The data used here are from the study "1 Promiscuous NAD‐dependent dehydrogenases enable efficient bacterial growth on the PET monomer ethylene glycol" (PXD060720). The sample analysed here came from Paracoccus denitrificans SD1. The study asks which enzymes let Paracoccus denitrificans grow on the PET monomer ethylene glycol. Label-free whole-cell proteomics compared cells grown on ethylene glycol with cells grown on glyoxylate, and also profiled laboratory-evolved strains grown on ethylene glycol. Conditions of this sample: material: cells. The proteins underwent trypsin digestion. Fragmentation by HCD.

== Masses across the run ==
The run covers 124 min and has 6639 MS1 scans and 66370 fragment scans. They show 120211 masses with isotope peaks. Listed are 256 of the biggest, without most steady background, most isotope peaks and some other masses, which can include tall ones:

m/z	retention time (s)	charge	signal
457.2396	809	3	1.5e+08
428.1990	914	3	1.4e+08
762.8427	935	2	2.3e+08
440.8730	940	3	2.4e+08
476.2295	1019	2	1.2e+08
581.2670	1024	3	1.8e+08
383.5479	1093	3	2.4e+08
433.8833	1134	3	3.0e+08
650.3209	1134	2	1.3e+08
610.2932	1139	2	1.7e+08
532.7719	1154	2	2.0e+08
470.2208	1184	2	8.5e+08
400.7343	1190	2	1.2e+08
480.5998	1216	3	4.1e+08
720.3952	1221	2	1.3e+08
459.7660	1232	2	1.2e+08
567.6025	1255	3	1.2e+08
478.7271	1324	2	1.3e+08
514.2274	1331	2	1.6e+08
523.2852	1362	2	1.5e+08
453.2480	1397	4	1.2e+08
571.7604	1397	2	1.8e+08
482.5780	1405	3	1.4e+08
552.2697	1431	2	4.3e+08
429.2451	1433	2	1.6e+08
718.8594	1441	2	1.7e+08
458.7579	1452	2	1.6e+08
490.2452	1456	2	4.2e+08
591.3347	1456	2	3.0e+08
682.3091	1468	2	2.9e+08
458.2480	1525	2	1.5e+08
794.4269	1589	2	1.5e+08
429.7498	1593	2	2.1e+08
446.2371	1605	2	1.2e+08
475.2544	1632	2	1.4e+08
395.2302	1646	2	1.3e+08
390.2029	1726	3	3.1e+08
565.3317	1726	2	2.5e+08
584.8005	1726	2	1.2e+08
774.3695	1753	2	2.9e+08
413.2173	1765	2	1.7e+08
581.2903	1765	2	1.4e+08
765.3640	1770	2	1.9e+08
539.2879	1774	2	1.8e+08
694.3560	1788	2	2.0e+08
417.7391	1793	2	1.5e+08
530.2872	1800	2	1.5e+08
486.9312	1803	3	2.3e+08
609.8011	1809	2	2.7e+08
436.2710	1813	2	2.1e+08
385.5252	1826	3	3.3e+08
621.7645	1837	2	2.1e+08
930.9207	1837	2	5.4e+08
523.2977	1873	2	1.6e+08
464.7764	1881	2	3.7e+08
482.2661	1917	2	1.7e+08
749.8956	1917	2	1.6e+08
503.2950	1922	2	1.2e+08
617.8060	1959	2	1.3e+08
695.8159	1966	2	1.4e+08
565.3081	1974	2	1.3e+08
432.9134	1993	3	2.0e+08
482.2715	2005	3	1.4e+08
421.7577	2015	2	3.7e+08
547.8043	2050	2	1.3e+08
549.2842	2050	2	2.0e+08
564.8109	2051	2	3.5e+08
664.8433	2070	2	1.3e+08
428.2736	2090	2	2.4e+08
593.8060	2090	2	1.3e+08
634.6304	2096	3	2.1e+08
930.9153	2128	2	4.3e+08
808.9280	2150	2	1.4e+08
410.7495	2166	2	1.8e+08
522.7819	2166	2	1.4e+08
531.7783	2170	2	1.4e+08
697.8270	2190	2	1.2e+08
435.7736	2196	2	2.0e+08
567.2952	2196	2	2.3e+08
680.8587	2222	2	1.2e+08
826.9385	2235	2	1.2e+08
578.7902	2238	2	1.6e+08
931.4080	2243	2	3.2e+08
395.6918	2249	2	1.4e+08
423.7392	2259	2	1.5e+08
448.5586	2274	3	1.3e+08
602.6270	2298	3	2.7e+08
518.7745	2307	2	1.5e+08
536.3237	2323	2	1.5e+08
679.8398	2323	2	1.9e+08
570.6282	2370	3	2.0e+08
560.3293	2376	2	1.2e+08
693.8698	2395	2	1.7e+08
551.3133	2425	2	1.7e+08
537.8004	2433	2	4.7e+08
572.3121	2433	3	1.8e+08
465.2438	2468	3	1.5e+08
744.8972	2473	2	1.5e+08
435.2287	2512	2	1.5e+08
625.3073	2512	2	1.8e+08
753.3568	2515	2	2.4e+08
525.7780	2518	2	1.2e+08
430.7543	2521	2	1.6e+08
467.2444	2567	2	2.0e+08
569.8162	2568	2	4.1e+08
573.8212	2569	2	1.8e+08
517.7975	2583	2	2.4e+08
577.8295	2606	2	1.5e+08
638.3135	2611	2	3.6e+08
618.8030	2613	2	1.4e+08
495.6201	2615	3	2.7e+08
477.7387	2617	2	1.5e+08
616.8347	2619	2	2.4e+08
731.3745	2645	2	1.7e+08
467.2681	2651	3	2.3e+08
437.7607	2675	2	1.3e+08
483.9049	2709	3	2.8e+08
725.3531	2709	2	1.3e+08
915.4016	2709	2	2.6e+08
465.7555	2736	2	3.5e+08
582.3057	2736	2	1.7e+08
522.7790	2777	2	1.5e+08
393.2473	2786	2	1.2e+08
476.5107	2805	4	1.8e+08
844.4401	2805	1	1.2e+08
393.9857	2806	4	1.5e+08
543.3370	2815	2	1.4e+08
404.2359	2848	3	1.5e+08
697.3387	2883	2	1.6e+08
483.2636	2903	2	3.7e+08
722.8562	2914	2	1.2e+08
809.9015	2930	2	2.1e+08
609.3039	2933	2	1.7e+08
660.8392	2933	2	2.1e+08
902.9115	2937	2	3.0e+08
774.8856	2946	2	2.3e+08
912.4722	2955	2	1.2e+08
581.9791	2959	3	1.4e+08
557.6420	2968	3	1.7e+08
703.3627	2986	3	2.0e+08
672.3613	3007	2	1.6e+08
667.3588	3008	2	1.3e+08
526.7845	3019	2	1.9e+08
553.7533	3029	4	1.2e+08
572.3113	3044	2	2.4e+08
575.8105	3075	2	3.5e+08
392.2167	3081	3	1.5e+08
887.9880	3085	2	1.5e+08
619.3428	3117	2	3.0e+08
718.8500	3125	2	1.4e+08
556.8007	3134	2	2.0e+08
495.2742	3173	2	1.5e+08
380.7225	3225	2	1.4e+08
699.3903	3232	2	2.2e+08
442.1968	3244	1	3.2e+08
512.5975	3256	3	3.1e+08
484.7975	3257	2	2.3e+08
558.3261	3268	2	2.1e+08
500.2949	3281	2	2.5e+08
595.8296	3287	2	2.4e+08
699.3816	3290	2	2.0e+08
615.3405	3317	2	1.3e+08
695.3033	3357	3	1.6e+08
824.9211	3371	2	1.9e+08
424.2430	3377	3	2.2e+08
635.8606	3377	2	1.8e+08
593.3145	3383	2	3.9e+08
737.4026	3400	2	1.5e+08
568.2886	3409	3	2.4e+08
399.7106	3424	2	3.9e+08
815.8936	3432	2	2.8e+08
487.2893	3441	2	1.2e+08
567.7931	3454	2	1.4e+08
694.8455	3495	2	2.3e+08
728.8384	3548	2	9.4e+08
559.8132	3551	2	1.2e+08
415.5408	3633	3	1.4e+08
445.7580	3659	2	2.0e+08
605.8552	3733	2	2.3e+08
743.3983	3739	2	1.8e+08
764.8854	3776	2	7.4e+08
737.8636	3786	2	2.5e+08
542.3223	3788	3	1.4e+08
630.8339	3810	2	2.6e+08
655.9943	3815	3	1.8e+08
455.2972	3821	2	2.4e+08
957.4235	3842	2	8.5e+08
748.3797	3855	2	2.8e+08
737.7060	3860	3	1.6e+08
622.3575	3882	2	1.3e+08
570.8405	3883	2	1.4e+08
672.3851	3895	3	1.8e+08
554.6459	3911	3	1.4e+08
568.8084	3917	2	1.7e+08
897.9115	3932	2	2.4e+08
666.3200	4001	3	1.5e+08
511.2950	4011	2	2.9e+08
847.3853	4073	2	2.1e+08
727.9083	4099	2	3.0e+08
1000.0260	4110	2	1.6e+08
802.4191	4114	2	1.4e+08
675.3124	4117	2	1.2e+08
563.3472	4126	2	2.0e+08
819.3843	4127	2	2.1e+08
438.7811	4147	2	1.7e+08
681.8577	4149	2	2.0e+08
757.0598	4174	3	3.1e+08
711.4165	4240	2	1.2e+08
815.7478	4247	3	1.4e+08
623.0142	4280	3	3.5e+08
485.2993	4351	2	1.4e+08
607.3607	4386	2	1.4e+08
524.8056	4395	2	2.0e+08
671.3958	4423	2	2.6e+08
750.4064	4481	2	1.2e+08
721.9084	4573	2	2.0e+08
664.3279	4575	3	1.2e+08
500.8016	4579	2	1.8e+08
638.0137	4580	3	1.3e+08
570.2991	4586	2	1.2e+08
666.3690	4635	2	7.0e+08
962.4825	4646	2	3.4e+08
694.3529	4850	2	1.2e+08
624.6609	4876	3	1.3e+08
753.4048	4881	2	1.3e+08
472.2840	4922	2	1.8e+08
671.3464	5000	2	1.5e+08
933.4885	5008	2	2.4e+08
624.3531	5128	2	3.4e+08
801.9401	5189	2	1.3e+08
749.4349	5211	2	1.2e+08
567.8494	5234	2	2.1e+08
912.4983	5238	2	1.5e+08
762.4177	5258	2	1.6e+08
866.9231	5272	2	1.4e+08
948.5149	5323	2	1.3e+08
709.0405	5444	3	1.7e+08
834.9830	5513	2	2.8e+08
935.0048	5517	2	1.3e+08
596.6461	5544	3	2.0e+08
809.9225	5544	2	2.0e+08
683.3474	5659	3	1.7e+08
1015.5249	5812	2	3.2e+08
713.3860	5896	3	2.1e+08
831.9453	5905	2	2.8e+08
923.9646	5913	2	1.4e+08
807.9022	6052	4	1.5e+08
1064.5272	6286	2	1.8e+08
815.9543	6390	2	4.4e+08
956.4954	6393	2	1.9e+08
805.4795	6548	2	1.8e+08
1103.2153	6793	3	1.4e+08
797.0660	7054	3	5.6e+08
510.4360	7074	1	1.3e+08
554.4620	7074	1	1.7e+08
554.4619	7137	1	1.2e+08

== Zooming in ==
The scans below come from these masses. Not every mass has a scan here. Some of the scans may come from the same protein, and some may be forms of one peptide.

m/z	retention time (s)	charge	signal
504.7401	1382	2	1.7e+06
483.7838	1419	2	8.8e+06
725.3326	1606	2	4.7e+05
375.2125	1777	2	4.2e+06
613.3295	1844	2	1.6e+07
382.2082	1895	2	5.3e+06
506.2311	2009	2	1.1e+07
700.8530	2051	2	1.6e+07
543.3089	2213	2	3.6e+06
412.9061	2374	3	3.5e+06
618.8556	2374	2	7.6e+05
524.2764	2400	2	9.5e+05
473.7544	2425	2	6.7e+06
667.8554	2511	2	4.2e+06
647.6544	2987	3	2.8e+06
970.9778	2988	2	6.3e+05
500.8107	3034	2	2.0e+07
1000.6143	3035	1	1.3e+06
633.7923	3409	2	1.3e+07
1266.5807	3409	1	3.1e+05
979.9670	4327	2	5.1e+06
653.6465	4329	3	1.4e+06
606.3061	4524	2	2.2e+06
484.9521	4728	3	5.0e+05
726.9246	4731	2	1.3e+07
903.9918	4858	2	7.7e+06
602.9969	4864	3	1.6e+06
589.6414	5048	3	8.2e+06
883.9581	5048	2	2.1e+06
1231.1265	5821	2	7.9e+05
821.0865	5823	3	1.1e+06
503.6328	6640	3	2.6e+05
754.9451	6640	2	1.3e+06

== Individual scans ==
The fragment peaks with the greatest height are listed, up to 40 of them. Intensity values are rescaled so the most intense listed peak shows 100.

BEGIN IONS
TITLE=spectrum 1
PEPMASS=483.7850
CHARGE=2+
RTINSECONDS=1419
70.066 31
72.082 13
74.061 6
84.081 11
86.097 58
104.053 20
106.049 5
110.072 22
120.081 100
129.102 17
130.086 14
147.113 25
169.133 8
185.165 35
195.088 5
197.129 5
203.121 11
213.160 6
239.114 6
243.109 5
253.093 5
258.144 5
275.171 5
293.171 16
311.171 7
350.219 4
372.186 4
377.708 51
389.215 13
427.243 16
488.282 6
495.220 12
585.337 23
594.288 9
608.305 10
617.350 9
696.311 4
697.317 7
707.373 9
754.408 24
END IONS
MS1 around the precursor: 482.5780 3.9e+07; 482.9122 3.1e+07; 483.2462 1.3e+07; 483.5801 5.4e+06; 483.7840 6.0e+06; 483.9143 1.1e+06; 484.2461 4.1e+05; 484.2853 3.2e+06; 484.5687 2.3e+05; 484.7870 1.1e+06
Fragment assignments: 147.113 y1, 617.350 y5, 754.408 y6, 377.708 y6 2+, 427.243 y7 2+, 213.160 b2, 350.219 b3, 594.288 b5, 707.373 b6, 129.102 y1-H2O, 130.086 y1-NH3, 185.165 a2, 253.093 internal HD, 495.220 internal HDEL, 72.082 V immonium, 84.081 K-NH3 immonium, 86.097 L/I immonium, 110.072 H immonium
Suggested sequence: IVHDELIK, probability 99%
From: Signal recognition particle protein (ffh, A1B8V0)

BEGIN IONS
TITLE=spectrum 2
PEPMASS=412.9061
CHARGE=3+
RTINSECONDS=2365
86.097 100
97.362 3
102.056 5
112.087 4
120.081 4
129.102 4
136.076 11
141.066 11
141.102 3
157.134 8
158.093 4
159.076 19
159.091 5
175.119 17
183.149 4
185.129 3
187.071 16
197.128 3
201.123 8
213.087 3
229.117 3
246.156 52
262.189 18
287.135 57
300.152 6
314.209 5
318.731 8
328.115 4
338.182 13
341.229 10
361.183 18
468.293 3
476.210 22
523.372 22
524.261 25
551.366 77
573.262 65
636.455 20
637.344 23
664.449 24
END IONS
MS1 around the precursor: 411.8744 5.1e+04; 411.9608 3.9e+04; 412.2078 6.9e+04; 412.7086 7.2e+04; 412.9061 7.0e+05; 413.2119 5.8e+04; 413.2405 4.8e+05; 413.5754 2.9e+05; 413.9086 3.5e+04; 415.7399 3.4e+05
Fragment assignments: 175.119 y1, 246.156 y2, 361.183 y3, 476.210 y4, 573.262 y5, 287.135 y5 2+, 185.129 b2, 341.229 b3, 551.366 b5, 664.449 b6, 158.093 y1-NH3, 157.134 a2, 523.372 a5, 636.455 a6, 159.076 internal DA-CO, 187.071 internal DA, 213.087 internal PD, 328.115 internal PDD, 86.097 L/I immonium, 112.087 R-NH3 immonium
Suggested sequence: AIRPLLPDDAR, probability 99%
From: Alanine racemase (Pden_3689, A1B8B2)

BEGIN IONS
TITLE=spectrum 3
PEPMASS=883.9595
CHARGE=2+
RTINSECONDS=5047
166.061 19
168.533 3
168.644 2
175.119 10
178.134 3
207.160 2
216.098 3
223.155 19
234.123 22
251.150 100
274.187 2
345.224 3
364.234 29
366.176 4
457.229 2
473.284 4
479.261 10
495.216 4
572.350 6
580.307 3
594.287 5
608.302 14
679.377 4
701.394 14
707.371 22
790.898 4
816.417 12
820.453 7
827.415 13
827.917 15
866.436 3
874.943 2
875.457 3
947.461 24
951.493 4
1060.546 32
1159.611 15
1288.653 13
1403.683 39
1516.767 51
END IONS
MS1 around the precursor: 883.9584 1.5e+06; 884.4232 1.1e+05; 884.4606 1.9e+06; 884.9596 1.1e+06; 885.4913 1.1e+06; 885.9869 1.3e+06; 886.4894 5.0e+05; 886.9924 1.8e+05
Fragment assignments: 175.119 y1, 274.187 y2, 345.224 y3, 473.284 y4, 572.350 y5, 701.394 y6, 816.417 y7, 947.461 y8, 1060.546 y9, 1159.611 y10, 580.307 y10 2+, 1288.653 y11, 1403.683 y12, 1516.767 y13, 827.415 y14 2+, 251.150 b2, 364.234 b3, 479.261 b4, 608.302 b5, 707.371 b6, 820.453 b7, 951.493 b8, 223.155 a2, 679.377 a6, 366.176 internal HID, 457.229 internal IDEV, 495.216 internal HIDE, 827.917 y14 2+ M+1
Suggested sequence: LHIDEVLMDEVQAVR, probability 99%
From: Signal recognition particle protein (ffh, A1B8V0)

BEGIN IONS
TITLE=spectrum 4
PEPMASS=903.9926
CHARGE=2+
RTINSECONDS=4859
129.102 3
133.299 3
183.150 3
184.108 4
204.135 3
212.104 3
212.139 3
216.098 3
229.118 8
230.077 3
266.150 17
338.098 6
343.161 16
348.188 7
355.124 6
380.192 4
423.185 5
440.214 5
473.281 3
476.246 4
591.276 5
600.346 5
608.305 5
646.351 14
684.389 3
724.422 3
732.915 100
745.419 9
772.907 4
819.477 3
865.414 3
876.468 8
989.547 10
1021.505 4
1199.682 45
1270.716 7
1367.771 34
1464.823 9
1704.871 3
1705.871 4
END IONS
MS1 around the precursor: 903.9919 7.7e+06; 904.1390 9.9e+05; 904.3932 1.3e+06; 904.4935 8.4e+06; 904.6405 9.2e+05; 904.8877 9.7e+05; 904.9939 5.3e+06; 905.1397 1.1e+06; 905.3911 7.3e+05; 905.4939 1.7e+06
Fragment assignments: 204.135 y2, 348.188 y4, 476.246 y5, 646.351 y7, 745.419 y8, 876.468 y9, 989.547 y10, 1199.682 y12, 600.346 y12 2+, 1270.716 y13, 1367.771 y14, 684.389 y14 2+, 1464.823 y15, 732.915 y15 2+, 229.118 b2, 343.161 b3, 440.214 b4, 608.305 b6, 129.102 y1-H2O, 423.185 b4-NH3, 591.276 b6-NH3, 184.108 internal NP-CO, 212.104 internal NP, 230.077 internal DN, 266.150 internal PPA, 380.192 internal NPPA
Suggested sequence: IDNPPAPILMVGLQGSGK, probability 99%
From: Signal recognition particle protein (ffh, A1B8V0)

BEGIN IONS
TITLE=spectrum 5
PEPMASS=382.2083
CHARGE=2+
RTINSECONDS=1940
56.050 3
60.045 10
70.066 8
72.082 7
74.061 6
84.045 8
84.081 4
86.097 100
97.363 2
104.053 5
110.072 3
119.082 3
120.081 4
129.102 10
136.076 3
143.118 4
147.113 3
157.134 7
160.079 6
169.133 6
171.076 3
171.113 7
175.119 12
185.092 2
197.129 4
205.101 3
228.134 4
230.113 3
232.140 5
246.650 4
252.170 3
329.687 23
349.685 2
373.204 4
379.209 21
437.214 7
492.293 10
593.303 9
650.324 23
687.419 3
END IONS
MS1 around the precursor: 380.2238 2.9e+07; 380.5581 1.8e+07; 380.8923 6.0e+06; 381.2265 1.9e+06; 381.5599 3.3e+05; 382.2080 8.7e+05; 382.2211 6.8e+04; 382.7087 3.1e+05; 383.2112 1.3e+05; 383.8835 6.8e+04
Fragment assignments: 175.119 y1, 437.214 y3, 593.303 y5, 650.324 y6, 171.113 b2, 228.134 b3, 143.118 a2, 373.204 precursor-H2O 2+, 72.082 V immonium, 86.097 L/I immonium, 120.081 F immonium
Suggested sequence: LGGVFDR, probability 98%
From: Signal recognition particle protein (ffh, A1B8V0)

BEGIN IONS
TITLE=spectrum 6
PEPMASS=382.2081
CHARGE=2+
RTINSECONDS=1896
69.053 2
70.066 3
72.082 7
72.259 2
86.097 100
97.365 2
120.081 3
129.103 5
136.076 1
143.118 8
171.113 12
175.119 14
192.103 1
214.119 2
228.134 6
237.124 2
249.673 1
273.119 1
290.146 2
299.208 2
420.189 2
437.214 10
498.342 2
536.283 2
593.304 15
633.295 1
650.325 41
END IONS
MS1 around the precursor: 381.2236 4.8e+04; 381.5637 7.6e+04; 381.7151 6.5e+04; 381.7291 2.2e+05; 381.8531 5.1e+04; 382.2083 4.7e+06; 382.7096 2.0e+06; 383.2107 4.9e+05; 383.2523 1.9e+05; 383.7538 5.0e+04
Same precursor as scan 5. Shared peaks include that scan's b2, b3, y1, y3, y5 and y6.
Fragment assignments: 175.119 y1, 290.146 y2, 437.214 y3, 536.283 y4, 593.304 y5, 650.325 y6, 171.113 b2, 228.134 b3, 273.119 y2-NH3, 420.189 y3-NH3, 633.295 y6-NH3, 143.118 a2, 214.119 internal GGV, 72.082 V immonium, 86.097 L/I immonium, 120.081 F immonium
Suggested sequence: LGGVFDR, probability 99%
From: Signal recognition particle protein (ffh, A1B8V0)

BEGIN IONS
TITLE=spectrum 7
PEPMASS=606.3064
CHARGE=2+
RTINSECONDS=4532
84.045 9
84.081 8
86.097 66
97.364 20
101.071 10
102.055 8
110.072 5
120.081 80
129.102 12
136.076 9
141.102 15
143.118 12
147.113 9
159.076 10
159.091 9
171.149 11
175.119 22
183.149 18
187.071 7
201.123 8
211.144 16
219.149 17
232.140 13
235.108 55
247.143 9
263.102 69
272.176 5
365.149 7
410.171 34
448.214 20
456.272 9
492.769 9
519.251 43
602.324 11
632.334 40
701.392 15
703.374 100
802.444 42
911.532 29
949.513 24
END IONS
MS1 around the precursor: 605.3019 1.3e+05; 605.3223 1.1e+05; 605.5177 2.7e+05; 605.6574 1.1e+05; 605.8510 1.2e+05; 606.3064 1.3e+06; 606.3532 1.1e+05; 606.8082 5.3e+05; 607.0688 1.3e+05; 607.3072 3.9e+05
Fragment assignments: 175.119 y1, 232.140 y2, 448.214 y4, 519.251 y5, 632.334 y6, 703.374 y7, 802.444 y8, 949.513 y9, 263.102 b2, 410.171 b3, 235.108 a2, 159.076 internal AS, 187.071 internal EG, 219.149 internal FV-CO, 247.143 internal FV, 84.045 E-H2O immonium, 86.097 L/I immonium, 102.055 E immonium, 120.081 F immonium
Suggested sequence: DFFVALASEGR, probability 99%
From: Alanine racemase (Pden_3689, A1B8B2)

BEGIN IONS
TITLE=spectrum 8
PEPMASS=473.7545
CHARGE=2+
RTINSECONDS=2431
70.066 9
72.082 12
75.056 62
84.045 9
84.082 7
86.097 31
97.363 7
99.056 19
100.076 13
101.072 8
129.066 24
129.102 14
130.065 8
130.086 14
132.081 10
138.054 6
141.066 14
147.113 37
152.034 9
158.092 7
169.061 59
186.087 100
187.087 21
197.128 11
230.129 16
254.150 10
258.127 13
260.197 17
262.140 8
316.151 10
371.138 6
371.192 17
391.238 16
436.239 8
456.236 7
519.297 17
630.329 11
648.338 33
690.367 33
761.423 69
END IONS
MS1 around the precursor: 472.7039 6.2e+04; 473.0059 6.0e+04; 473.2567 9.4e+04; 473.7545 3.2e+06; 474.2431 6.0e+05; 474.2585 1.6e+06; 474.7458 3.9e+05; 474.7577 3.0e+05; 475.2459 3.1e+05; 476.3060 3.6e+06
Fragment assignments: 147.113 y1, 260.197 y2, 391.238 y3, 519.297 y4, 648.338 y5, 761.423 y6, 186.087 b2, 129.102 y1-H2O, 130.086 y1-NH3, 630.329 y5-H2O, 436.239 y7-H2O 2+, 169.061 b2-NH3, 158.092 a2, 371.192 internal QLE, 84.045 E-H2O immonium, 84.082 K-NH3 immonium, 86.097 L/I immonium, 101.072 Q immonium
Suggested sequence: GQLEQMLK, probability 99%
From: Signal recognition particle protein (ffh, A1B8V0)

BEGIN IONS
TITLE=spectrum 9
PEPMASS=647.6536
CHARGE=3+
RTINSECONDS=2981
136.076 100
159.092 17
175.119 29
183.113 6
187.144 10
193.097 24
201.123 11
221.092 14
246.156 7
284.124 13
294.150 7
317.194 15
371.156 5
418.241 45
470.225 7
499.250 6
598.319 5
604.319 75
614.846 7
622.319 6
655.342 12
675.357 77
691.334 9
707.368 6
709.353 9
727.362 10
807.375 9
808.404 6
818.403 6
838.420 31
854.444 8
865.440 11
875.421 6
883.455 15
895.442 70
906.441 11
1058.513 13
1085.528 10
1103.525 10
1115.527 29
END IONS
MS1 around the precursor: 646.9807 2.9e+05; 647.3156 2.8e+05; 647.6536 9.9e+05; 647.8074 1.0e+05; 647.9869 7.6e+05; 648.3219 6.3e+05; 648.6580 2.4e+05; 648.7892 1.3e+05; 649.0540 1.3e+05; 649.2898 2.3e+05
Fragment assignments: 175.119 y1, 246.156 y2, 317.194 y3, 418.241 y4, 604.319 y5, 675.357 y6, 838.420 y7, 895.442 y8, 1058.513 y9, 1115.527 y10, 727.362 b7, 883.455 b9, 294.150 y5-NH3 2+, 622.319 b6-H2O, 709.353 b7-H2O, 865.440 b9-H2O, 1085.528 b11-H2O, 201.123 a2, 193.097 internal GY-CO, 221.092 internal GY, 284.124 internal PGE, 371.156 internal PGES, 470.225 internal PGESV, 136.076 Y immonium, 159.092 W immonium
Suggested sequence: EVKPGESVGYGYAWTAAR, probability 99%
From: Alanine racemase (Pden_3689, A1B8B2)

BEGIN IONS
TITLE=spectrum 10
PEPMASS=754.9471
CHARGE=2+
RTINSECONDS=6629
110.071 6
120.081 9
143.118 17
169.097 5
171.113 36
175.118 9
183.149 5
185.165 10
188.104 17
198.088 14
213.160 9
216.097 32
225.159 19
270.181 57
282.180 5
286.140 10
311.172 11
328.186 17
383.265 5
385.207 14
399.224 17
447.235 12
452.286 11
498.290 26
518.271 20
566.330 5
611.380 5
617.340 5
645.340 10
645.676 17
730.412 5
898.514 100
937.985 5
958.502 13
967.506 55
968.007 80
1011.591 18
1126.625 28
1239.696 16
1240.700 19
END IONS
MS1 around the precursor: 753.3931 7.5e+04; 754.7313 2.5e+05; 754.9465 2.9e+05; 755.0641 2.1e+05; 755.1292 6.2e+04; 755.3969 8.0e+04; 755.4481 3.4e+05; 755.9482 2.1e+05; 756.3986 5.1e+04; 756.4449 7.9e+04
Fragment assignments: 447.235 y3, 518.271 y4, 617.340 y5, 898.514 y8, 1011.591 y9, 1126.625 y10, 171.113 b2, 270.181 b3, 383.265 b4, 498.290 b5, 611.380 b6, 143.118 a2, 169.097 internal PA, 185.165 internal LV-CO, 213.160 internal LV, 282.180 internal IPA, 328.186 internal VID, 452.286 internal PAIVA, 566.330 internal PAIVAN
Suggested sequence: GLVIDIPAIVANWK, probability 99%
From: Alanine racemase (Pden_3689, A1B8B2)

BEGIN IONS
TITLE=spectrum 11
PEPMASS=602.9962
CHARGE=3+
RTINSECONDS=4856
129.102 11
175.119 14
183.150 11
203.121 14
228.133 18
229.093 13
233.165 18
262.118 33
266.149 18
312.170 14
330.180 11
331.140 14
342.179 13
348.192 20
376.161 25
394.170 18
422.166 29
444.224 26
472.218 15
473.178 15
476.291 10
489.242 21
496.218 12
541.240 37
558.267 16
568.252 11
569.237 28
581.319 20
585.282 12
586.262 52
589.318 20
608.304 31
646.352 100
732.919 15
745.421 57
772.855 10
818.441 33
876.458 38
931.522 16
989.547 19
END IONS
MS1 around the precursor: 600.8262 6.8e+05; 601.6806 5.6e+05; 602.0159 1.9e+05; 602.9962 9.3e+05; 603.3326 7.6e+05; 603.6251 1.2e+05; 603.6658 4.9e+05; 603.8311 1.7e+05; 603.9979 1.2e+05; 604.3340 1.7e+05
The same neutral mass as scan 4, in a different charge state and at about the same time. Recurring here: scan 4's b6, y4, y7, y8, y9, y10 and y15 2+.
Fragment assignments: 348.192 y4, 646.352 y7, 745.421 y8, 876.458 y9, 989.547 y10, 732.919 y15 2+, 608.304 b6, 818.441 b8, 931.522 b9, 129.102 y1-H2O, 330.180 y4-H2O, 266.149 internal PPA, 476.291 internal PPAPI
Suggested sequence: IDNPPAPILMVGLQGSGK, probability 90%
From: Signal recognition particle protein (ffh, A1B8V0)

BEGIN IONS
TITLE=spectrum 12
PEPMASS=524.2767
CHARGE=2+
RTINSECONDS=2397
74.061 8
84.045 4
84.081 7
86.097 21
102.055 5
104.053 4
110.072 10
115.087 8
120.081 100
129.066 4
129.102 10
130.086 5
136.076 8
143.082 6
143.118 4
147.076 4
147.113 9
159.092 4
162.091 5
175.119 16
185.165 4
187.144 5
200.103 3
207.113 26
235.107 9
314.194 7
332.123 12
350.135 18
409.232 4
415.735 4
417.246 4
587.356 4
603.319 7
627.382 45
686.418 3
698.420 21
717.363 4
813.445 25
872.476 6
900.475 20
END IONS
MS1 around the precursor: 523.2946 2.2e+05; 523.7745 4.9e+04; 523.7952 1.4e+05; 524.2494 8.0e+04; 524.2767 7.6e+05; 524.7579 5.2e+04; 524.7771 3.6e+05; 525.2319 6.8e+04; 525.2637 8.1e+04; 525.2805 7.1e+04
Fragment assignments: 175.119 y1, 417.246 y3, 627.382 y5, 314.194 y5 2+, 698.420 y6, 813.445 y7, 900.475 y8, 235.107 b2, 350.135 b3, 332.123 b3-H2O, 207.113 a2, 84.045 E-H2O immonium, 86.097 L/I immonium, 102.055 E immonium, 120.081 F immonium
Suggested sequence: FSDAPIIER, probability 99%
From: Gentisate 1,2-dioxygenase (Pden_0167, A1AYD9)

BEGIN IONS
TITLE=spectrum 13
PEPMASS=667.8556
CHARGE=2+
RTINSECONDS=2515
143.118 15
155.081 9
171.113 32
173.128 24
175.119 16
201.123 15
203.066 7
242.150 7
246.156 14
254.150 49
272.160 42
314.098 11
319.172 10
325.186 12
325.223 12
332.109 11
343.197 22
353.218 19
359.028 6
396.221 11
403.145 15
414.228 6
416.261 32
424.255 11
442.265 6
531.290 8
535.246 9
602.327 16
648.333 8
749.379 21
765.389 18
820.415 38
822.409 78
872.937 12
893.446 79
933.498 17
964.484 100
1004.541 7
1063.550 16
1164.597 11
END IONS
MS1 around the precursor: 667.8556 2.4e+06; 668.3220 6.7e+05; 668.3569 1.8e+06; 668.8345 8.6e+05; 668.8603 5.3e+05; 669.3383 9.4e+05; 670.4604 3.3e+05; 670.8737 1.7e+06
Fragment assignments: 175.119 y1, 246.156 y2, 416.261 y4, 531.290 y5, 602.327 y6, 765.389 y7, 822.409 y8, 893.446 y9, 964.484 y10, 1063.550 y11, 1164.597 y12, 171.113 b2, 272.160 b3, 442.265 b5, 254.150 b3-H2O, 353.218 b4-H2O, 424.255 b5-H2O, 143.118 a2, 173.128 internal TV-CO, 201.123 internal TV, 242.150 internal VAA, 343.197 internal ATVA
Suggested sequence: VATVAAGYADGLAR, probability 99%
From: Alanine racemase (Pden_3689, A1B8B2)

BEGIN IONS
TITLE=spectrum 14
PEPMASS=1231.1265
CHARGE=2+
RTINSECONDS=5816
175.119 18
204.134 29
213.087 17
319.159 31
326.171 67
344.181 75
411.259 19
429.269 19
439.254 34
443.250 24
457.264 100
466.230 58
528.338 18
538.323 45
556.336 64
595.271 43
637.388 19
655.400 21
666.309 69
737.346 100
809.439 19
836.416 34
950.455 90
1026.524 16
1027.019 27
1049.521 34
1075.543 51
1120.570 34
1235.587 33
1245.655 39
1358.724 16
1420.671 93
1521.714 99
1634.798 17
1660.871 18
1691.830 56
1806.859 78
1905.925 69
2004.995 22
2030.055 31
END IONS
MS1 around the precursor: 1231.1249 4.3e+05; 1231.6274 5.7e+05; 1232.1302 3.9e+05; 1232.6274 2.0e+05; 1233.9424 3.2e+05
Fragment assignments: 204.134 y2, 319.159 y3, 466.230 y4, 595.271 y5, 666.309 y6, 737.346 y7, 836.416 y8, 950.455 y9, 1049.521 y10, 1120.570 y11, 1235.587 y12, 1420.671 y14, 1521.714 y15, 1634.798 y16, 1691.830 y17, 1806.859 y18, 1905.925 y19, 2004.995 y20, 344.181 b3, 457.264 b4, 556.336 b5, 655.400 b6, 213.087 b2-H2O, 326.171 b3-H2O, 439.254 b4-H2O, 538.323 b5-H2O, 637.388 b6-H2O, 809.439 b8-H2O, 429.269 a4, 528.338 a5
Suggested sequence: ETLLVVDGLTGQDAVNVAAEFDGK, probability 99%
From: Signal recognition particle protein (ffh, A1B8V0)

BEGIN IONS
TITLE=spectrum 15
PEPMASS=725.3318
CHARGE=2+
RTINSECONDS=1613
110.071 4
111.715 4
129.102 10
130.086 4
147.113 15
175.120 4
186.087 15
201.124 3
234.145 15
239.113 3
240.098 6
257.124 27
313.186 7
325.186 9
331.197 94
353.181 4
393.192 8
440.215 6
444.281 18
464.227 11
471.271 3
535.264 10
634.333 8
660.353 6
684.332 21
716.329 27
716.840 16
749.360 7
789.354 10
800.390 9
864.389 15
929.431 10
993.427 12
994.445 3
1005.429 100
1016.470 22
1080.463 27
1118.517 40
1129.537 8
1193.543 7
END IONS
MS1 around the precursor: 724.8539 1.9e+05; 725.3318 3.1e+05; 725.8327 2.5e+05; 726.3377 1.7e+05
Fragment assignments: 175.120 y1, 393.192 y3, 464.227 y4, 535.264 y5, 634.333 y6, 749.360 y7, 864.389 y8, 993.427 y9, 1080.463 y10, 1193.543 y11, 186.087 b2, 257.124 b3, 471.271 y5-CH4SO, 800.390 y8-CH4SO, 929.431 y9-CH4SO, 239.113 b3-H2O, 240.098 b3-NH3, 353.181 b4-NH3, 440.215 b5-NH3, 716.329 precursor-H2O 2+, 313.186 internal VAAA
Suggested sequence: QGALSEDDVAAAM[Oxidation]R, probability 99%
From: Signal recognition particle protein (ffh, A1B8V0)
Apparently also in the isolation window: RLESMGDTDIPSK [z=2] - 147.113 y1, 234.145 y2, 331.197 y3, 444.281 y4, 660.353 y6, 789.354 b7, 1005.429 b9, 1118.517 b10

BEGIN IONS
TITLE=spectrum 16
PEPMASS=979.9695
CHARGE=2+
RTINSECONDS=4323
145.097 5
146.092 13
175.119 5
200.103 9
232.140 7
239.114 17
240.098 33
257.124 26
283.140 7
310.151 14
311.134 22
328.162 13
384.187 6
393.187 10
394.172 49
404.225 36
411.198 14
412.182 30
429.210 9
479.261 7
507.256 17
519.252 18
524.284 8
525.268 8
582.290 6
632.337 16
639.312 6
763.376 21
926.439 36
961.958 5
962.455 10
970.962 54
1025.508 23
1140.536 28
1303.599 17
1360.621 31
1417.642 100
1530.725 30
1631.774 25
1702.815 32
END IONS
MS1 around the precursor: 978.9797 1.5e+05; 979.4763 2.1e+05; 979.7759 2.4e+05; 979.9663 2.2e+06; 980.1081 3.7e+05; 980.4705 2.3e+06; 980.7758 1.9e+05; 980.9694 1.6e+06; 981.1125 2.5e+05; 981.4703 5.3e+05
Fragment assignments: 175.119 y1, 232.140 y2, 404.225 y4, 519.252 y5, 632.337 y6, 763.376 y7, 926.439 y8, 1025.508 y9, 1140.536 y10, 1303.599 y11, 1360.621 y12, 1417.642 y13, 1530.725 y14, 1631.774 y15, 1702.815 y16, 257.124 b2, 328.162 b3, 429.210 b4, 239.114 b2-H2O, 240.098 b2-NH3, 310.151 b3-H2O, 311.134 b3-NH3, 411.198 b4-H2O, 412.182 b4-NH3, 524.284 b5-H2O, 525.268 b5-NH3, 582.290 b6-NH3, 639.312 b7-NH3, 970.962 precursor-H2O 2+, 200.103 internal QA
Suggested sequence: QQATLGGYDVYMLDTAGR, probability 99%
From: Signal recognition particle protein (ffh, A1B8V0)

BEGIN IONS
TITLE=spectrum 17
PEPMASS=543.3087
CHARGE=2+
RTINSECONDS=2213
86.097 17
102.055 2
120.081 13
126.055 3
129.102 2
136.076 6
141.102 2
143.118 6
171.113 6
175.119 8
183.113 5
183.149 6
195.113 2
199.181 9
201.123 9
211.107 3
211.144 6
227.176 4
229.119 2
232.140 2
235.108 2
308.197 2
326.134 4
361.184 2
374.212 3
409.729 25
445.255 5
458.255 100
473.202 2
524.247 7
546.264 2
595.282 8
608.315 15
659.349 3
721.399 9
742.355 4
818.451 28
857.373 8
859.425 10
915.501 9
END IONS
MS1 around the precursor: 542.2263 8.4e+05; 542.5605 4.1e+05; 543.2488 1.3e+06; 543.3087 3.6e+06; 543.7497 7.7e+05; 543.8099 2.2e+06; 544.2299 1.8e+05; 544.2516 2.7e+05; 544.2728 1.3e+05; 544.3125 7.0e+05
Fragment assignments: 175.119 y1, 374.212 y4, 445.255 y5, 608.315 y6, 721.399 y7, 818.451 y8, 409.729 y8 2+, 915.501 y9, 458.255 y9 2+, 171.113 b2, 143.118 a2, 183.149 internal PL-CO, 195.113 internal PP, 211.144 internal PL, 235.108 internal YA, 308.197 internal PPL, 86.097 L/I immonium, 136.076 Y immonium
Suggested sequence: VAPPLYAAGAR, probability 99%
From: Alanine racemase (Pden_3689, A1B8B2)
Apparently also in the isolation window: EVDFAYADR [z=2] - 229.119 b2, 361.184 y3, 524.247 y4, 595.282 y5, 742.355 y6, 857.373 y7

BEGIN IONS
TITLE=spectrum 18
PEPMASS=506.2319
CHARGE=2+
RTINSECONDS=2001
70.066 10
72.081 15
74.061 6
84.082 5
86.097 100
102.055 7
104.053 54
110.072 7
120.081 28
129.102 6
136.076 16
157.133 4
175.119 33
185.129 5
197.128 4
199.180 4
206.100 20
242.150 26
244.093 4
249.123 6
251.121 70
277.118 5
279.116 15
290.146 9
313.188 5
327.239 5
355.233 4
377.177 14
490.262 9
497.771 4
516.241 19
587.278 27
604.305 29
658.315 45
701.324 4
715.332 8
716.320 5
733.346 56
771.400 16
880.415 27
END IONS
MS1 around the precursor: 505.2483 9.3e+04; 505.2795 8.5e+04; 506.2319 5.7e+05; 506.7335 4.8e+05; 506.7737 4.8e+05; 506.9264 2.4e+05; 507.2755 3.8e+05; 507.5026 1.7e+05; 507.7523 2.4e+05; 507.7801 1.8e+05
Fragment assignments: 175.119 y1, 290.146 y2, 377.177 y3, 490.262 y4, 604.305 y5, 733.346 y6, 880.415 y7, 279.116 b2, 587.278 y5-NH3, 715.332 y6-H2O, 716.320 y6-NH3, 251.121 a2, 244.093 internal EN, 249.123 internal FE-CO, 277.118 internal FE, 86.097 L/I immonium, 102.055 E immonium, 104.053 M immonium, 120.081 F immonium
Suggested sequence: MFENLSDR, probability 99%
From: Signal recognition particle protein (ffh, A1B8V0)
Apparently also in the isolation window: AGLLAAPEDR [z=2] - 242.150 b3, 355.233 b4, 516.241 y4, 658.315 y6, 771.400 y7

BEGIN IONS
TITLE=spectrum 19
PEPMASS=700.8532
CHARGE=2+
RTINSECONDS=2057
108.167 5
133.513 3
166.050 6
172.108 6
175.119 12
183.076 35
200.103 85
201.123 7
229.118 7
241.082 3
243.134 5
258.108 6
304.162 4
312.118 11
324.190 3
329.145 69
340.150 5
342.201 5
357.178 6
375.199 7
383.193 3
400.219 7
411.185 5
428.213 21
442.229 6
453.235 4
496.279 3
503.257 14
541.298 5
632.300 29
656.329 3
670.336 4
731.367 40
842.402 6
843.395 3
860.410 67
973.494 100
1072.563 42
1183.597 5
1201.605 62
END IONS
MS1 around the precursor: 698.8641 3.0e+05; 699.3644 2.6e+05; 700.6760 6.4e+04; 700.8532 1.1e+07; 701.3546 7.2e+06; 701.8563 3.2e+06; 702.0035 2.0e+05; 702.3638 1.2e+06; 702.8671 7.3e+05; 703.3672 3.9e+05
Fragment assignments: 175.119 y1, 304.162 y2, 375.199 y3, 503.257 y4, 632.300 y5, 731.367 y6, 860.410 y7, 973.494 y8, 1072.563 y9, 1201.605 y10, 200.103 b2, 329.145 b3, 428.213 b4, 541.298 b5, 670.336 b6, 842.402 y7-H2O, 1183.597 y10-H2O, 656.329 y11-H2O 2+, 183.076 b2-NH3, 312.118 b3-NH3, 411.185 b4-NH3, 172.108 a2, 400.219 a4, 201.123 internal EV-CO, 229.118 internal EV, 243.134 internal LE, 258.108 internal QE, 324.190 internal EVL-H2O, 342.201 internal EVL, 357.178 internal QEV
Suggested sequence: AQEVLEVEQAER, probability 99%
From: Signal recognition particle protein (ffh, A1B8V0)

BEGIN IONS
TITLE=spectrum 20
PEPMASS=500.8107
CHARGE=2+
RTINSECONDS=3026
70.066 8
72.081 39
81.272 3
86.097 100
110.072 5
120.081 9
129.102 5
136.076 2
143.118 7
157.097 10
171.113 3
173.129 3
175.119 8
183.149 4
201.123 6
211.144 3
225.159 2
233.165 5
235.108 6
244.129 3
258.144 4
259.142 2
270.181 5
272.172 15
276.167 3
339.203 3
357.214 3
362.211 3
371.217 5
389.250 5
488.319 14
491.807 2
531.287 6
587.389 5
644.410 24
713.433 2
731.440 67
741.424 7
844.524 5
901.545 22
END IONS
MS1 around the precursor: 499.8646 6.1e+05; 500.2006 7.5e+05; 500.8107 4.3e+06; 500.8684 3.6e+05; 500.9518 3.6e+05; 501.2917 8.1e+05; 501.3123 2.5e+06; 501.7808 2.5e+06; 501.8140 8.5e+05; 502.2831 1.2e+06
Fragment assignments: 175.119 y1, 276.167 y2, 389.250 y3, 488.319 y4, 587.389 y5, 644.410 y6, 731.440 y7, 844.524 y8, 901.545 y9, 157.097 b2, 270.181 b3, 357.214 b4, 259.142 y2-NH3, 713.433 y7-H2O, 339.203 b4-H2O, 129.102 a2, 491.807 precursor-H2O 2+, 143.118 internal GI-CO, 171.113 internal GI, 173.129 internal IS-CO, 201.123 internal IS, 244.129 internal SGV, 258.144 internal GIS, 72.081 V immonium, 86.097 L/I immonium
Suggested sequence: VGISGVVLTR, probability 99%
From: Signal recognition particle protein (ffh, A1B8V0)

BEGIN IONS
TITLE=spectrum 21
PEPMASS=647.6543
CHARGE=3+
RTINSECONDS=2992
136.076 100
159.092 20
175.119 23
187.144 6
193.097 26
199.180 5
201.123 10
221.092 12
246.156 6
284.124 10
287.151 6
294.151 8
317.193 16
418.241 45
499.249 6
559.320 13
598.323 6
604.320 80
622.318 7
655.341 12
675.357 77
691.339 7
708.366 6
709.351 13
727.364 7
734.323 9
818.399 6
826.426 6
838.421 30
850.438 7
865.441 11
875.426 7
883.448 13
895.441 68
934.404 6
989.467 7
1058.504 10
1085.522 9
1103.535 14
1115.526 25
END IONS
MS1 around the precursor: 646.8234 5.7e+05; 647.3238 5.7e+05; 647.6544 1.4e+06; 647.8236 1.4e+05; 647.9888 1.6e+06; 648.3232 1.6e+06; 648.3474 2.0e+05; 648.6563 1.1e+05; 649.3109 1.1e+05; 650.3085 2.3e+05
The same precursor as scan 9 and at about the same time. Shared peaks include that scan's y3, y4, y5, y6, y7, y8, y9 and y10.
Fragment assignments: 175.119 y1, 246.156 y2, 317.193 y3, 418.241 y4, 604.320 y5, 675.357 y6, 838.421 y7, 895.441 y8, 1058.504 y9, 1115.526 y10, 727.364 b7, 826.426 b8, 883.448 b9, 1103.535 b11, 294.151 y5-NH3 2+, 622.318 b6-H2O, 709.351 b7-H2O, 865.441 b9-H2O, 1085.522 b11-H2O, 201.123 a2, 193.097 internal GY-CO, 221.092 internal GY, 284.124 internal PGE, 136.076 Y immonium, 159.092 W immonium
Suggested sequence: EVKPGESVGYGYAWTAAR, probability 99%
From: Alanine racemase (Pden_3689, A1B8B2)

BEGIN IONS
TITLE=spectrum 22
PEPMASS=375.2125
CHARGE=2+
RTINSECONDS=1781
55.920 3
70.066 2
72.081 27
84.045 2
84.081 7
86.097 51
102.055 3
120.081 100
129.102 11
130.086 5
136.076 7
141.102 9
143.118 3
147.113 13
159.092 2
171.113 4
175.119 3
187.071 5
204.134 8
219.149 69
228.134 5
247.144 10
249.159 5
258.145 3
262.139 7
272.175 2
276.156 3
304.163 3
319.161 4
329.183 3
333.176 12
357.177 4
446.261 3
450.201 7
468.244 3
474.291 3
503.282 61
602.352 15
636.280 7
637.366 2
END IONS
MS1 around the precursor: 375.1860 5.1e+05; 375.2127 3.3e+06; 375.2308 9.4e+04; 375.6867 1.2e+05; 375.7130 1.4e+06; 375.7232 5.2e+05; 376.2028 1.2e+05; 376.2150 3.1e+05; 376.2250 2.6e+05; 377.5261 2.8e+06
Fragment assignments: 147.113 y1, 276.156 y2, 333.176 y3, 446.261 y4, 503.282 y5, 602.352 y6, 247.144 b2, 304.163 b3, 129.102 y1-H2O, 130.086 y1-NH3, 258.145 y2-H2O, 219.149 a2, 143.118 internal GL-CO, 171.113 internal GL, 187.071 internal GE, 228.134 internal GLG, 357.177 internal GLGE, 72.081 V immonium, 84.045 E-H2O immonium, 84.081 K-NH3 immonium, 86.097 L/I immonium, 102.055 E immonium, 120.081 F immonium
Suggested sequence: FVGLGEK, probability 99%
From: Signal recognition particle protein (ffh, A1B8V0)

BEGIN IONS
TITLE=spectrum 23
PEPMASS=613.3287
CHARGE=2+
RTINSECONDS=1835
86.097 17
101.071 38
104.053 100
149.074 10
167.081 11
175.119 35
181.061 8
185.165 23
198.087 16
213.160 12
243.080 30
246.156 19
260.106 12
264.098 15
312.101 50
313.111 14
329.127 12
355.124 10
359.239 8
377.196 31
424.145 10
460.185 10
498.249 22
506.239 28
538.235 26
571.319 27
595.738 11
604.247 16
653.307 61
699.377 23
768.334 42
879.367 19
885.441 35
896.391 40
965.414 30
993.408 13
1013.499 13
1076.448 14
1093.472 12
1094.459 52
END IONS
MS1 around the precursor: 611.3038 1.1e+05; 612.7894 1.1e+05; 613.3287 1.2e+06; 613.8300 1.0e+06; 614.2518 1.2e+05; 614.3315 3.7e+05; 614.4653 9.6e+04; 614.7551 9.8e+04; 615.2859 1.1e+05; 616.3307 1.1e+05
Fragment assignments: 175.119 y1, 359.239 y3, 571.319 y5, 699.377 y7, 885.441 y9, 1013.499 y10, 213.160 b2, 498.249 y10-H2O 2+, 185.165 a2, 86.097 L/I immonium, 101.071 Q immonium
Suggested sequence: VLQGEGAPDALR, probability 99%
From: Signal recognition particle protein (ffh, A1B8V0)

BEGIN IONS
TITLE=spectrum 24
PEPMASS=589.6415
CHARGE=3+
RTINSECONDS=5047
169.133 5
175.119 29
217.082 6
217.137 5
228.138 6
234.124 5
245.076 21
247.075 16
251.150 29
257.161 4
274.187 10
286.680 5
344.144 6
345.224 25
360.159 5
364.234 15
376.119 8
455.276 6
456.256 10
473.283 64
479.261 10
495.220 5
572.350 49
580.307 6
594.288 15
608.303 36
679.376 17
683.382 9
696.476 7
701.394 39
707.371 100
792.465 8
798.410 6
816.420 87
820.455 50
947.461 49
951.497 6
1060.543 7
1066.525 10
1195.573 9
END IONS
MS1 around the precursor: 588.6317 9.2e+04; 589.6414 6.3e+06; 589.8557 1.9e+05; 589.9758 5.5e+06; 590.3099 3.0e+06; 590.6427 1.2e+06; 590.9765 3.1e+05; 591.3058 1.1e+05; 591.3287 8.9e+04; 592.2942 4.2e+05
Same neutral mass as scan 3, at another charge and at about the same time. Shared peaks include scan 3's y3, y4, y5, y6, y7, y8, y9 and y10 2+.
Fragment assignments: 175.119 y1, 274.187 y2, 345.224 y3, 473.283 y4, 572.350 y5, 286.680 y5 2+, 701.394 y6, 816.420 y7, 947.461 y8, 1060.543 y9, 580.307 y10 2+, 251.150 b2, 364.234 b3, 479.261 b4, 608.303 b5, 707.371 b6, 820.455 b7, 951.497 b8, 1066.525 b9, 1195.573 b10, 257.161 y2-NH3, 456.256 y4-NH3, 683.382 y6-H2O, 798.410 y7-H2O, 679.376 a6, 792.465 a7, 217.082 internal DE-CO, 245.076 internal DE, 247.075 internal MD, 344.144 internal DEV, 360.159 internal LMD, 376.119 internal MDE, 495.220 internal HIDE
Suggested sequence: LHIDEVLMDEVQAVR, probability 99%
From: Signal recognition particle protein (ffh, A1B8V0)

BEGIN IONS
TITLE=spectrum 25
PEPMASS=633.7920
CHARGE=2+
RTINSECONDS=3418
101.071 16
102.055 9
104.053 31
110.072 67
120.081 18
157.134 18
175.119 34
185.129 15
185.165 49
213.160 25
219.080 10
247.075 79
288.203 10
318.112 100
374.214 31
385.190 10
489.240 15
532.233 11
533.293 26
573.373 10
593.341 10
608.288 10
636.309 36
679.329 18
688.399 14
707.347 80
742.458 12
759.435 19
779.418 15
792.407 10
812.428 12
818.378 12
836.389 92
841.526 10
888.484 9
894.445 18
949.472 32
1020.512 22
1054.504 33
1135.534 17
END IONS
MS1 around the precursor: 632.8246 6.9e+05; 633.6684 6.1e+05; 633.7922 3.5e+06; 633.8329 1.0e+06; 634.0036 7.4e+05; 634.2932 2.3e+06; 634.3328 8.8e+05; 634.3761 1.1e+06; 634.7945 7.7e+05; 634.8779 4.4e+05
Fragment assignments: 175.119 y1, 374.214 y3, 489.240 y4, 636.309 y5, 707.347 y6, 836.389 y7, 949.472 y8, 1020.512 y9, 1135.534 y10, 247.075 b2, 318.112 b3, 818.378 y7-H2O, 219.080 a2, 157.134 internal AL-CO, 185.129 internal AL, 101.071 Q immonium, 102.055 E immonium, 104.053 M immonium, 120.081 F immonium
Suggested sequence: MDALEAFDAQR, probability 99%
From: Signal recognition particle protein (ffh, A1B8V0)
Apparently also in the isolation window: AAALREEAQAEADALTIR [z=3] - 288.203 y2, 573.373 y5, 688.399 y6, 759.435 y7, 812.428 b8, 888.484 y8

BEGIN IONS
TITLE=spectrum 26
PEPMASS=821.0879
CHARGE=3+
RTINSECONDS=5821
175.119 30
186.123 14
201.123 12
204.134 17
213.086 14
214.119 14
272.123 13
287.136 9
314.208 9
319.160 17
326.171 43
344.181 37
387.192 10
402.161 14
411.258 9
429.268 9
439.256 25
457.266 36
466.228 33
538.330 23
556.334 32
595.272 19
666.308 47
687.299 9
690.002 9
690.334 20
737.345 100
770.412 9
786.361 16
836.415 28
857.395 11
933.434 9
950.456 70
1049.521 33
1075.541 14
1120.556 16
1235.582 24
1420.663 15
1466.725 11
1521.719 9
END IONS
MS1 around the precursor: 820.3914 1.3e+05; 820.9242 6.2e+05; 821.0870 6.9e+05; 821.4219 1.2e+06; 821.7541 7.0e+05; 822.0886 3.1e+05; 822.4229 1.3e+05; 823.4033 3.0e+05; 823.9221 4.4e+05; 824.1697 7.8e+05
The same neutral mass as scan 14, in a different charge state and at about the same time. Recurring here: scan 14's y7, y8, y9, y10, y11, y12, y14 and y15.
Fragment assignments: 204.134 y2, 319.160 y3, 466.228 y4, 595.272 y5, 666.308 y6, 737.345 y7, 836.415 y8, 950.456 y9, 1049.521 y10, 1120.556 y11, 1235.582 y12, 1420.663 y14, 1521.719 y15, 344.181 b3, 457.266 b4, 556.334 b5, 186.123 y2-H2O, 933.434 y9-NH3, 213.086 b2-H2O, 326.171 b3-H2O, 439.256 b4-H2O, 429.268 a4, 214.119 internal VN, 272.123 internal VDG, 287.136 internal TGQ, 402.161 internal TGQD
Suggested sequence: ETLLVVDGLTGQDAVNVAAEFDGK, probability 99%
From: Signal recognition particle protein (ffh, A1B8V0)

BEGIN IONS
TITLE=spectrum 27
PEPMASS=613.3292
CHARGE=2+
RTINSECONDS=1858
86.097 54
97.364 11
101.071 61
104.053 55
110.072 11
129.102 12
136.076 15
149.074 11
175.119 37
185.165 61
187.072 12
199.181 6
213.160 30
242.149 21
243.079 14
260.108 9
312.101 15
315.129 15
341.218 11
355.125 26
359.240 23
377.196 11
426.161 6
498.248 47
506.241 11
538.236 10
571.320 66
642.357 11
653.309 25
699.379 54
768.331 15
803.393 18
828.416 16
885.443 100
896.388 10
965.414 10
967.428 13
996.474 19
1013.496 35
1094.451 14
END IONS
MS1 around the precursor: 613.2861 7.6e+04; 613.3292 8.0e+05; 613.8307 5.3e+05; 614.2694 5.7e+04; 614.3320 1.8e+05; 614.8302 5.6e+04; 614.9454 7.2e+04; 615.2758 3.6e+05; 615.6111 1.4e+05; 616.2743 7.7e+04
The same precursor as scan 23 and at about the same time. Recurring here: scan 23's b2, y1, y3, y5, y7, y9 and y10.
Fragment assignments: 175.119 y1, 359.240 y3, 571.320 y5, 642.357 y6, 699.379 y7, 828.416 y8, 885.443 y9, 1013.496 y10, 213.160 b2, 341.218 b3, 996.474 y10-NH3, 498.248 y10-H2O 2+, 185.165 a2, 187.072 internal GE, 242.149 internal LQ, 315.129 internal QGE, 86.097 L/I immonium, 101.071 Q immonium
Suggested sequence: VLQGEGAPDALR, probability 99%
From: Signal recognition particle protein (ffh, A1B8V0)

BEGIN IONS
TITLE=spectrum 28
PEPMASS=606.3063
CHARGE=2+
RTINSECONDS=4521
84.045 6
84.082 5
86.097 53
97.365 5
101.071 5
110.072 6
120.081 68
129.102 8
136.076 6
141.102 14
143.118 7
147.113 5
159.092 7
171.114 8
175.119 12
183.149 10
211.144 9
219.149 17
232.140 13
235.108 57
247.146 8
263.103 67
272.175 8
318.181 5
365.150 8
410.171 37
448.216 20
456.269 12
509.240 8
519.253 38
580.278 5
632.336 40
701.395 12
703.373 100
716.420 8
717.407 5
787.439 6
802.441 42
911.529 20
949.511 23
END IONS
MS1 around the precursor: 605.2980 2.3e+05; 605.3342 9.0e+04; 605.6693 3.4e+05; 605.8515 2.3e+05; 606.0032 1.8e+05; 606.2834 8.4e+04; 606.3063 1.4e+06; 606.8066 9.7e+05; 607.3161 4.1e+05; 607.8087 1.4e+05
Same precursor as scan 7 and at about the same time. Shared peaks include scan 7's y1, y2, y4, y5, y6, y7, y8 and y9.
Fragment assignments: 175.119 y1, 232.140 y2, 448.216 y4, 519.253 y5, 632.336 y6, 703.373 y7, 802.441 y8, 949.511 y9, 263.103 b2, 410.171 b3, 509.240 b4, 580.278 b5, 235.108 a2, 143.118 internal VA-CO, 171.114 internal VA, 219.149 internal FV-CO, 247.146 internal FV, 318.181 internal FVA, 84.045 E-H2O immonium, 86.097 L/I immonium, 120.081 F immonium
Suggested sequence: DFFVALASEGR, probability 99%
From: Alanine racemase (Pden_3689, A1B8B2)

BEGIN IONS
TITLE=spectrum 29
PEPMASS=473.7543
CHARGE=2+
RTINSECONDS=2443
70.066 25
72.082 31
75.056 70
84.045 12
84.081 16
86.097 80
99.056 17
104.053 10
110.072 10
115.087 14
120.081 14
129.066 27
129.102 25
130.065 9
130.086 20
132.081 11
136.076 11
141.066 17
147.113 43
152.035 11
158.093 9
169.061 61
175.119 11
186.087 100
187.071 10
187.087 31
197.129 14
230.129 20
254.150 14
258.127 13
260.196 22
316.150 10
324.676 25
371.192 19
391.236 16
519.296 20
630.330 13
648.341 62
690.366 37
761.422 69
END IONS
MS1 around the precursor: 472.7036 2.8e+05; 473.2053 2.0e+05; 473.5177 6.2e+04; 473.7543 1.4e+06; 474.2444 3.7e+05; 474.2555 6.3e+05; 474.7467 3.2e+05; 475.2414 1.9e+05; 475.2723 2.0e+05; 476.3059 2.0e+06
Same precursor as scan 8 and at about the same time. Shared peaks include scan 8's b2, y1, y2, y3, y4, y5 and y6.
Fragment assignments: 147.113 y1, 260.196 y2, 391.236 y3, 519.296 y4, 648.341 y5, 324.676 y5 2+, 761.422 y6, 186.087 b2, 129.102 y1-H2O, 130.086 y1-NH3, 630.330 y5-H2O, 169.061 b2-NH3, 158.093 a2, 371.192 internal QLE, 84.045 E-H2O immonium, 84.081 K-NH3 immonium, 86.097 L/I immonium, 104.053 M immonium
Suggested sequence: GQLEQMLK, probability 99%
From: Signal recognition particle protein (ffh, A1B8V0)

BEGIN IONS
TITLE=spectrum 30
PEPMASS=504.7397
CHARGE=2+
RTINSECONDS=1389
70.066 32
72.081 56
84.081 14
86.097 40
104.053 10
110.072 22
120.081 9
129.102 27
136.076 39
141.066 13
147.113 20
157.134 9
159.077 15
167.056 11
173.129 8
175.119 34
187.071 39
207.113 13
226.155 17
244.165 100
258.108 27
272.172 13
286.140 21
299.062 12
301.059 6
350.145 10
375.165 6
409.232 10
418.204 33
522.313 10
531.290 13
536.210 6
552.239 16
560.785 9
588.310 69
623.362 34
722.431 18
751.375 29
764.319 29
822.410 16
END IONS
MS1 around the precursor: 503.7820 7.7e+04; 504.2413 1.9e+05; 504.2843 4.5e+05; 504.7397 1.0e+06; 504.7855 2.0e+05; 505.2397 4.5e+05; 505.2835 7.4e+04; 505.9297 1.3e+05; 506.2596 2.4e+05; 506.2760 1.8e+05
Fragment assignments: 175.119 y1, 418.204 y4, 531.290 y5, 588.310 y6, 751.375 y7, 822.410 y8, 187.071 b2, 258.108 b3, 159.077 a2, 86.097 L/I immonium, 136.076 Y immonium
Suggested sequence: ADAYGLGADR, probability 99%
From: Alanine racemase (Pden_3689, A1B8B2)

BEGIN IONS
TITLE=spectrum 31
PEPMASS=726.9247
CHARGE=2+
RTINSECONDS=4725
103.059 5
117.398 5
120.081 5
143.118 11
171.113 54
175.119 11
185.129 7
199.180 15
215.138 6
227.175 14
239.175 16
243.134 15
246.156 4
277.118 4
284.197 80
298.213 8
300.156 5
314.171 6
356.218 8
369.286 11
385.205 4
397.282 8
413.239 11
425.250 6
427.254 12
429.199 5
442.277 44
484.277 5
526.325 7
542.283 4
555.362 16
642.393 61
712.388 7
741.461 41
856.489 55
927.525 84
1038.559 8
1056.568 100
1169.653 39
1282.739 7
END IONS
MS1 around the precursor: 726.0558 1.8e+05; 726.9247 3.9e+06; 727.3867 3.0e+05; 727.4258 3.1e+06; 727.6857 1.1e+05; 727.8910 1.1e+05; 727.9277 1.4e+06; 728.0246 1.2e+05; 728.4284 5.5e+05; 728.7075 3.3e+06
Fragment assignments: 175.119 y1, 246.156 y2, 442.277 y4, 555.362 y5, 642.393 y6, 741.461 y7, 856.489 y8, 927.525 y9, 1056.568 y10, 1169.653 y11, 1282.739 y12, 171.113 b2, 284.197 b3, 397.282 b4, 526.325 b5, 712.388 b7, 425.250 y4-NH3, 1038.559 y10-H2O, 143.118 a2, 369.286 a4, 185.129 internal AL, 199.180 internal LL-CO, 215.138 internal LE-CO, 227.175 internal LL, 243.134 internal LE, 298.213 internal ALL, 314.171 internal LEA, 356.218 internal LLE, 427.254 internal ALLE, 429.199 internal LEAD
Suggested sequence: VALLEADVSLPVAR, probability 99%
From: Signal recognition particle protein (ffh, A1B8V0)

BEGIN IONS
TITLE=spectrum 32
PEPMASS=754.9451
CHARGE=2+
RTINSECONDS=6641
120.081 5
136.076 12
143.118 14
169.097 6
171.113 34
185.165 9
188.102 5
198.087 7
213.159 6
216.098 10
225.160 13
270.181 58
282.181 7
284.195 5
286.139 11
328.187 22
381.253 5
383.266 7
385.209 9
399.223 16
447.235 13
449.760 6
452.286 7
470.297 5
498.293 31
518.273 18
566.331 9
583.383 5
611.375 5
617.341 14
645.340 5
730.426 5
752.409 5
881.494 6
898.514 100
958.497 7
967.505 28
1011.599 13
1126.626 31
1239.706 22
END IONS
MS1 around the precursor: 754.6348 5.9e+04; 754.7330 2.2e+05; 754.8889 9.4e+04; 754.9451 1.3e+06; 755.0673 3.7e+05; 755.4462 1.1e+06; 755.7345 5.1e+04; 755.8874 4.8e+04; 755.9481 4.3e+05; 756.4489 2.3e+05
Same precursor as scan 10 and at about the same time. The peaks in common include that scan's b5, b6, y3, y4, y5, y8, y9 and y10.
Fragment assignments: 447.235 y3, 518.273 y4, 617.341 y5, 730.426 y6, 898.514 y8, 449.760 y8 2+, 1011.599 y9, 1126.626 y10, 1239.706 y11, 171.113 b2, 270.181 b3, 383.266 b4, 498.293 b5, 611.375 b6, 881.494 y8-NH3, 143.118 a2, 470.297 a5, 583.383 a6, 169.097 internal PA, 185.165 internal LV-CO, 213.159 internal LV, 282.181 internal IPA, 284.195 internal AIV, 328.187 internal VID, 452.286 internal PAIVA, 566.331 internal PAIVAN
Suggested sequence: GLVIDIPAIVANWK, probability 99%
From: Alanine racemase (Pden_3689, A1B8B2)

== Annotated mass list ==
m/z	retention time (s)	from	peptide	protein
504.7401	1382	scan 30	ADAYGLGADR	Alanine racemase (A1B8B2)
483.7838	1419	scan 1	IVHDELIK	ffh
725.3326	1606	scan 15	QGALSEDDVAAAM[Oxidation]R	ffh
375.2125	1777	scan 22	FVGLGEK	ffh
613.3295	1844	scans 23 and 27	VLQGEGAPDALR	ffh
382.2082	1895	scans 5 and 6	LGGVFDR	ffh
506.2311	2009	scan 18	MFENLSDR	ffh
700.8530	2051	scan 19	AQEVLEVEQAER	ffh
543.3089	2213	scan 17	VAPPLYAAGAR	Alanine racemase (A1B8B2)
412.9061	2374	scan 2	AIRPLLPDDAR	Alanine racemase (A1B8B2)
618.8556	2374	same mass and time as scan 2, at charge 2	AIRPLLPDDAR	Alanine racemase (A1B8B2)
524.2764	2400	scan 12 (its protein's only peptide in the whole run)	FSDAPIIER	Gentisate 1,2-dioxygenase (A1AYD9) (rests on one peptide)
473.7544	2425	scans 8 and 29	GQLEQMLK	ffh
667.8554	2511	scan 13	VATVAAGYADGLAR	Alanine racemase (A1B8B2)
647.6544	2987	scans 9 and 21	EVKPGESVGYGYAWTAAR	Alanine racemase (A1B8B2)
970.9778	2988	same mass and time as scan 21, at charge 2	EVKPGESVGYGYAWTAAR	Alanine racemase (A1B8B2)
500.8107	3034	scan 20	VGISGVVLTR	ffh
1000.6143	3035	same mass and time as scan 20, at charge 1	VGISGVVLTR	ffh
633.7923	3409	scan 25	MDALEAFDAQR	ffh
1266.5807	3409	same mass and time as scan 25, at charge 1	MDALEAFDAQR	ffh
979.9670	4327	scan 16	QQATLGGYDVYMLDTAGR	ffh
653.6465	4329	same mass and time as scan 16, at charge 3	QQATLGGYDVYMLDTAGR	ffh
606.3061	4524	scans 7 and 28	DFFVALASEGR	Alanine racemase (A1B8B2)
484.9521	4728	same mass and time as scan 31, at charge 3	VALLEADVSLPVAR	ffh
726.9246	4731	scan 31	VALLEADVSLPVAR	ffh
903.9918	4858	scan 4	IDNPPAPILMVGLQGSGK	ffh
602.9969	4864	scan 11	IDNPPAPILMVGLQGSGK	ffh
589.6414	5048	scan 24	LHIDEVLMDEVQAVR	ffh
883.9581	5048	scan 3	LHIDEVLMDEVQAVR	ffh
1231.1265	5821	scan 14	ETLLVVDGLTGQDAVNVAAEFDGK	ffh
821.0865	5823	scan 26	ETLLVVDGLTGQDAVNVAAEFDGK	ffh
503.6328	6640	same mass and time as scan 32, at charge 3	GLVIDIPAIVANWK	Alanine racemase (A1B8B2)
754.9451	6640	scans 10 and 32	GLVIDIPAIVANWK	Alanine racemase (A1B8B2)

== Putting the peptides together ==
- Scans 1, 3, 4, 5, 6, 8, 11, 14, 15, 16, 18, 19, 20, 22, 23, 24, 25, 26, 27, 29 and 31: 15 peptides of Signal recognition particle protein (ffh, A1B8V0). These scans cover residues 1-15, 19-32, 36-49, 77-114, 178-210, 217-250, 273-290, 308-319 and 336-343 of its 498 residues.
- Scans 2, 7, 9, 10, 13, 17, 21, 28, 30 and 32: 7 peptides of Alanine racemase (Pden_3689, A1B8B2). These scans cover residues 28-41, 58-100, 253-270 and 274-287 of its 365 residues.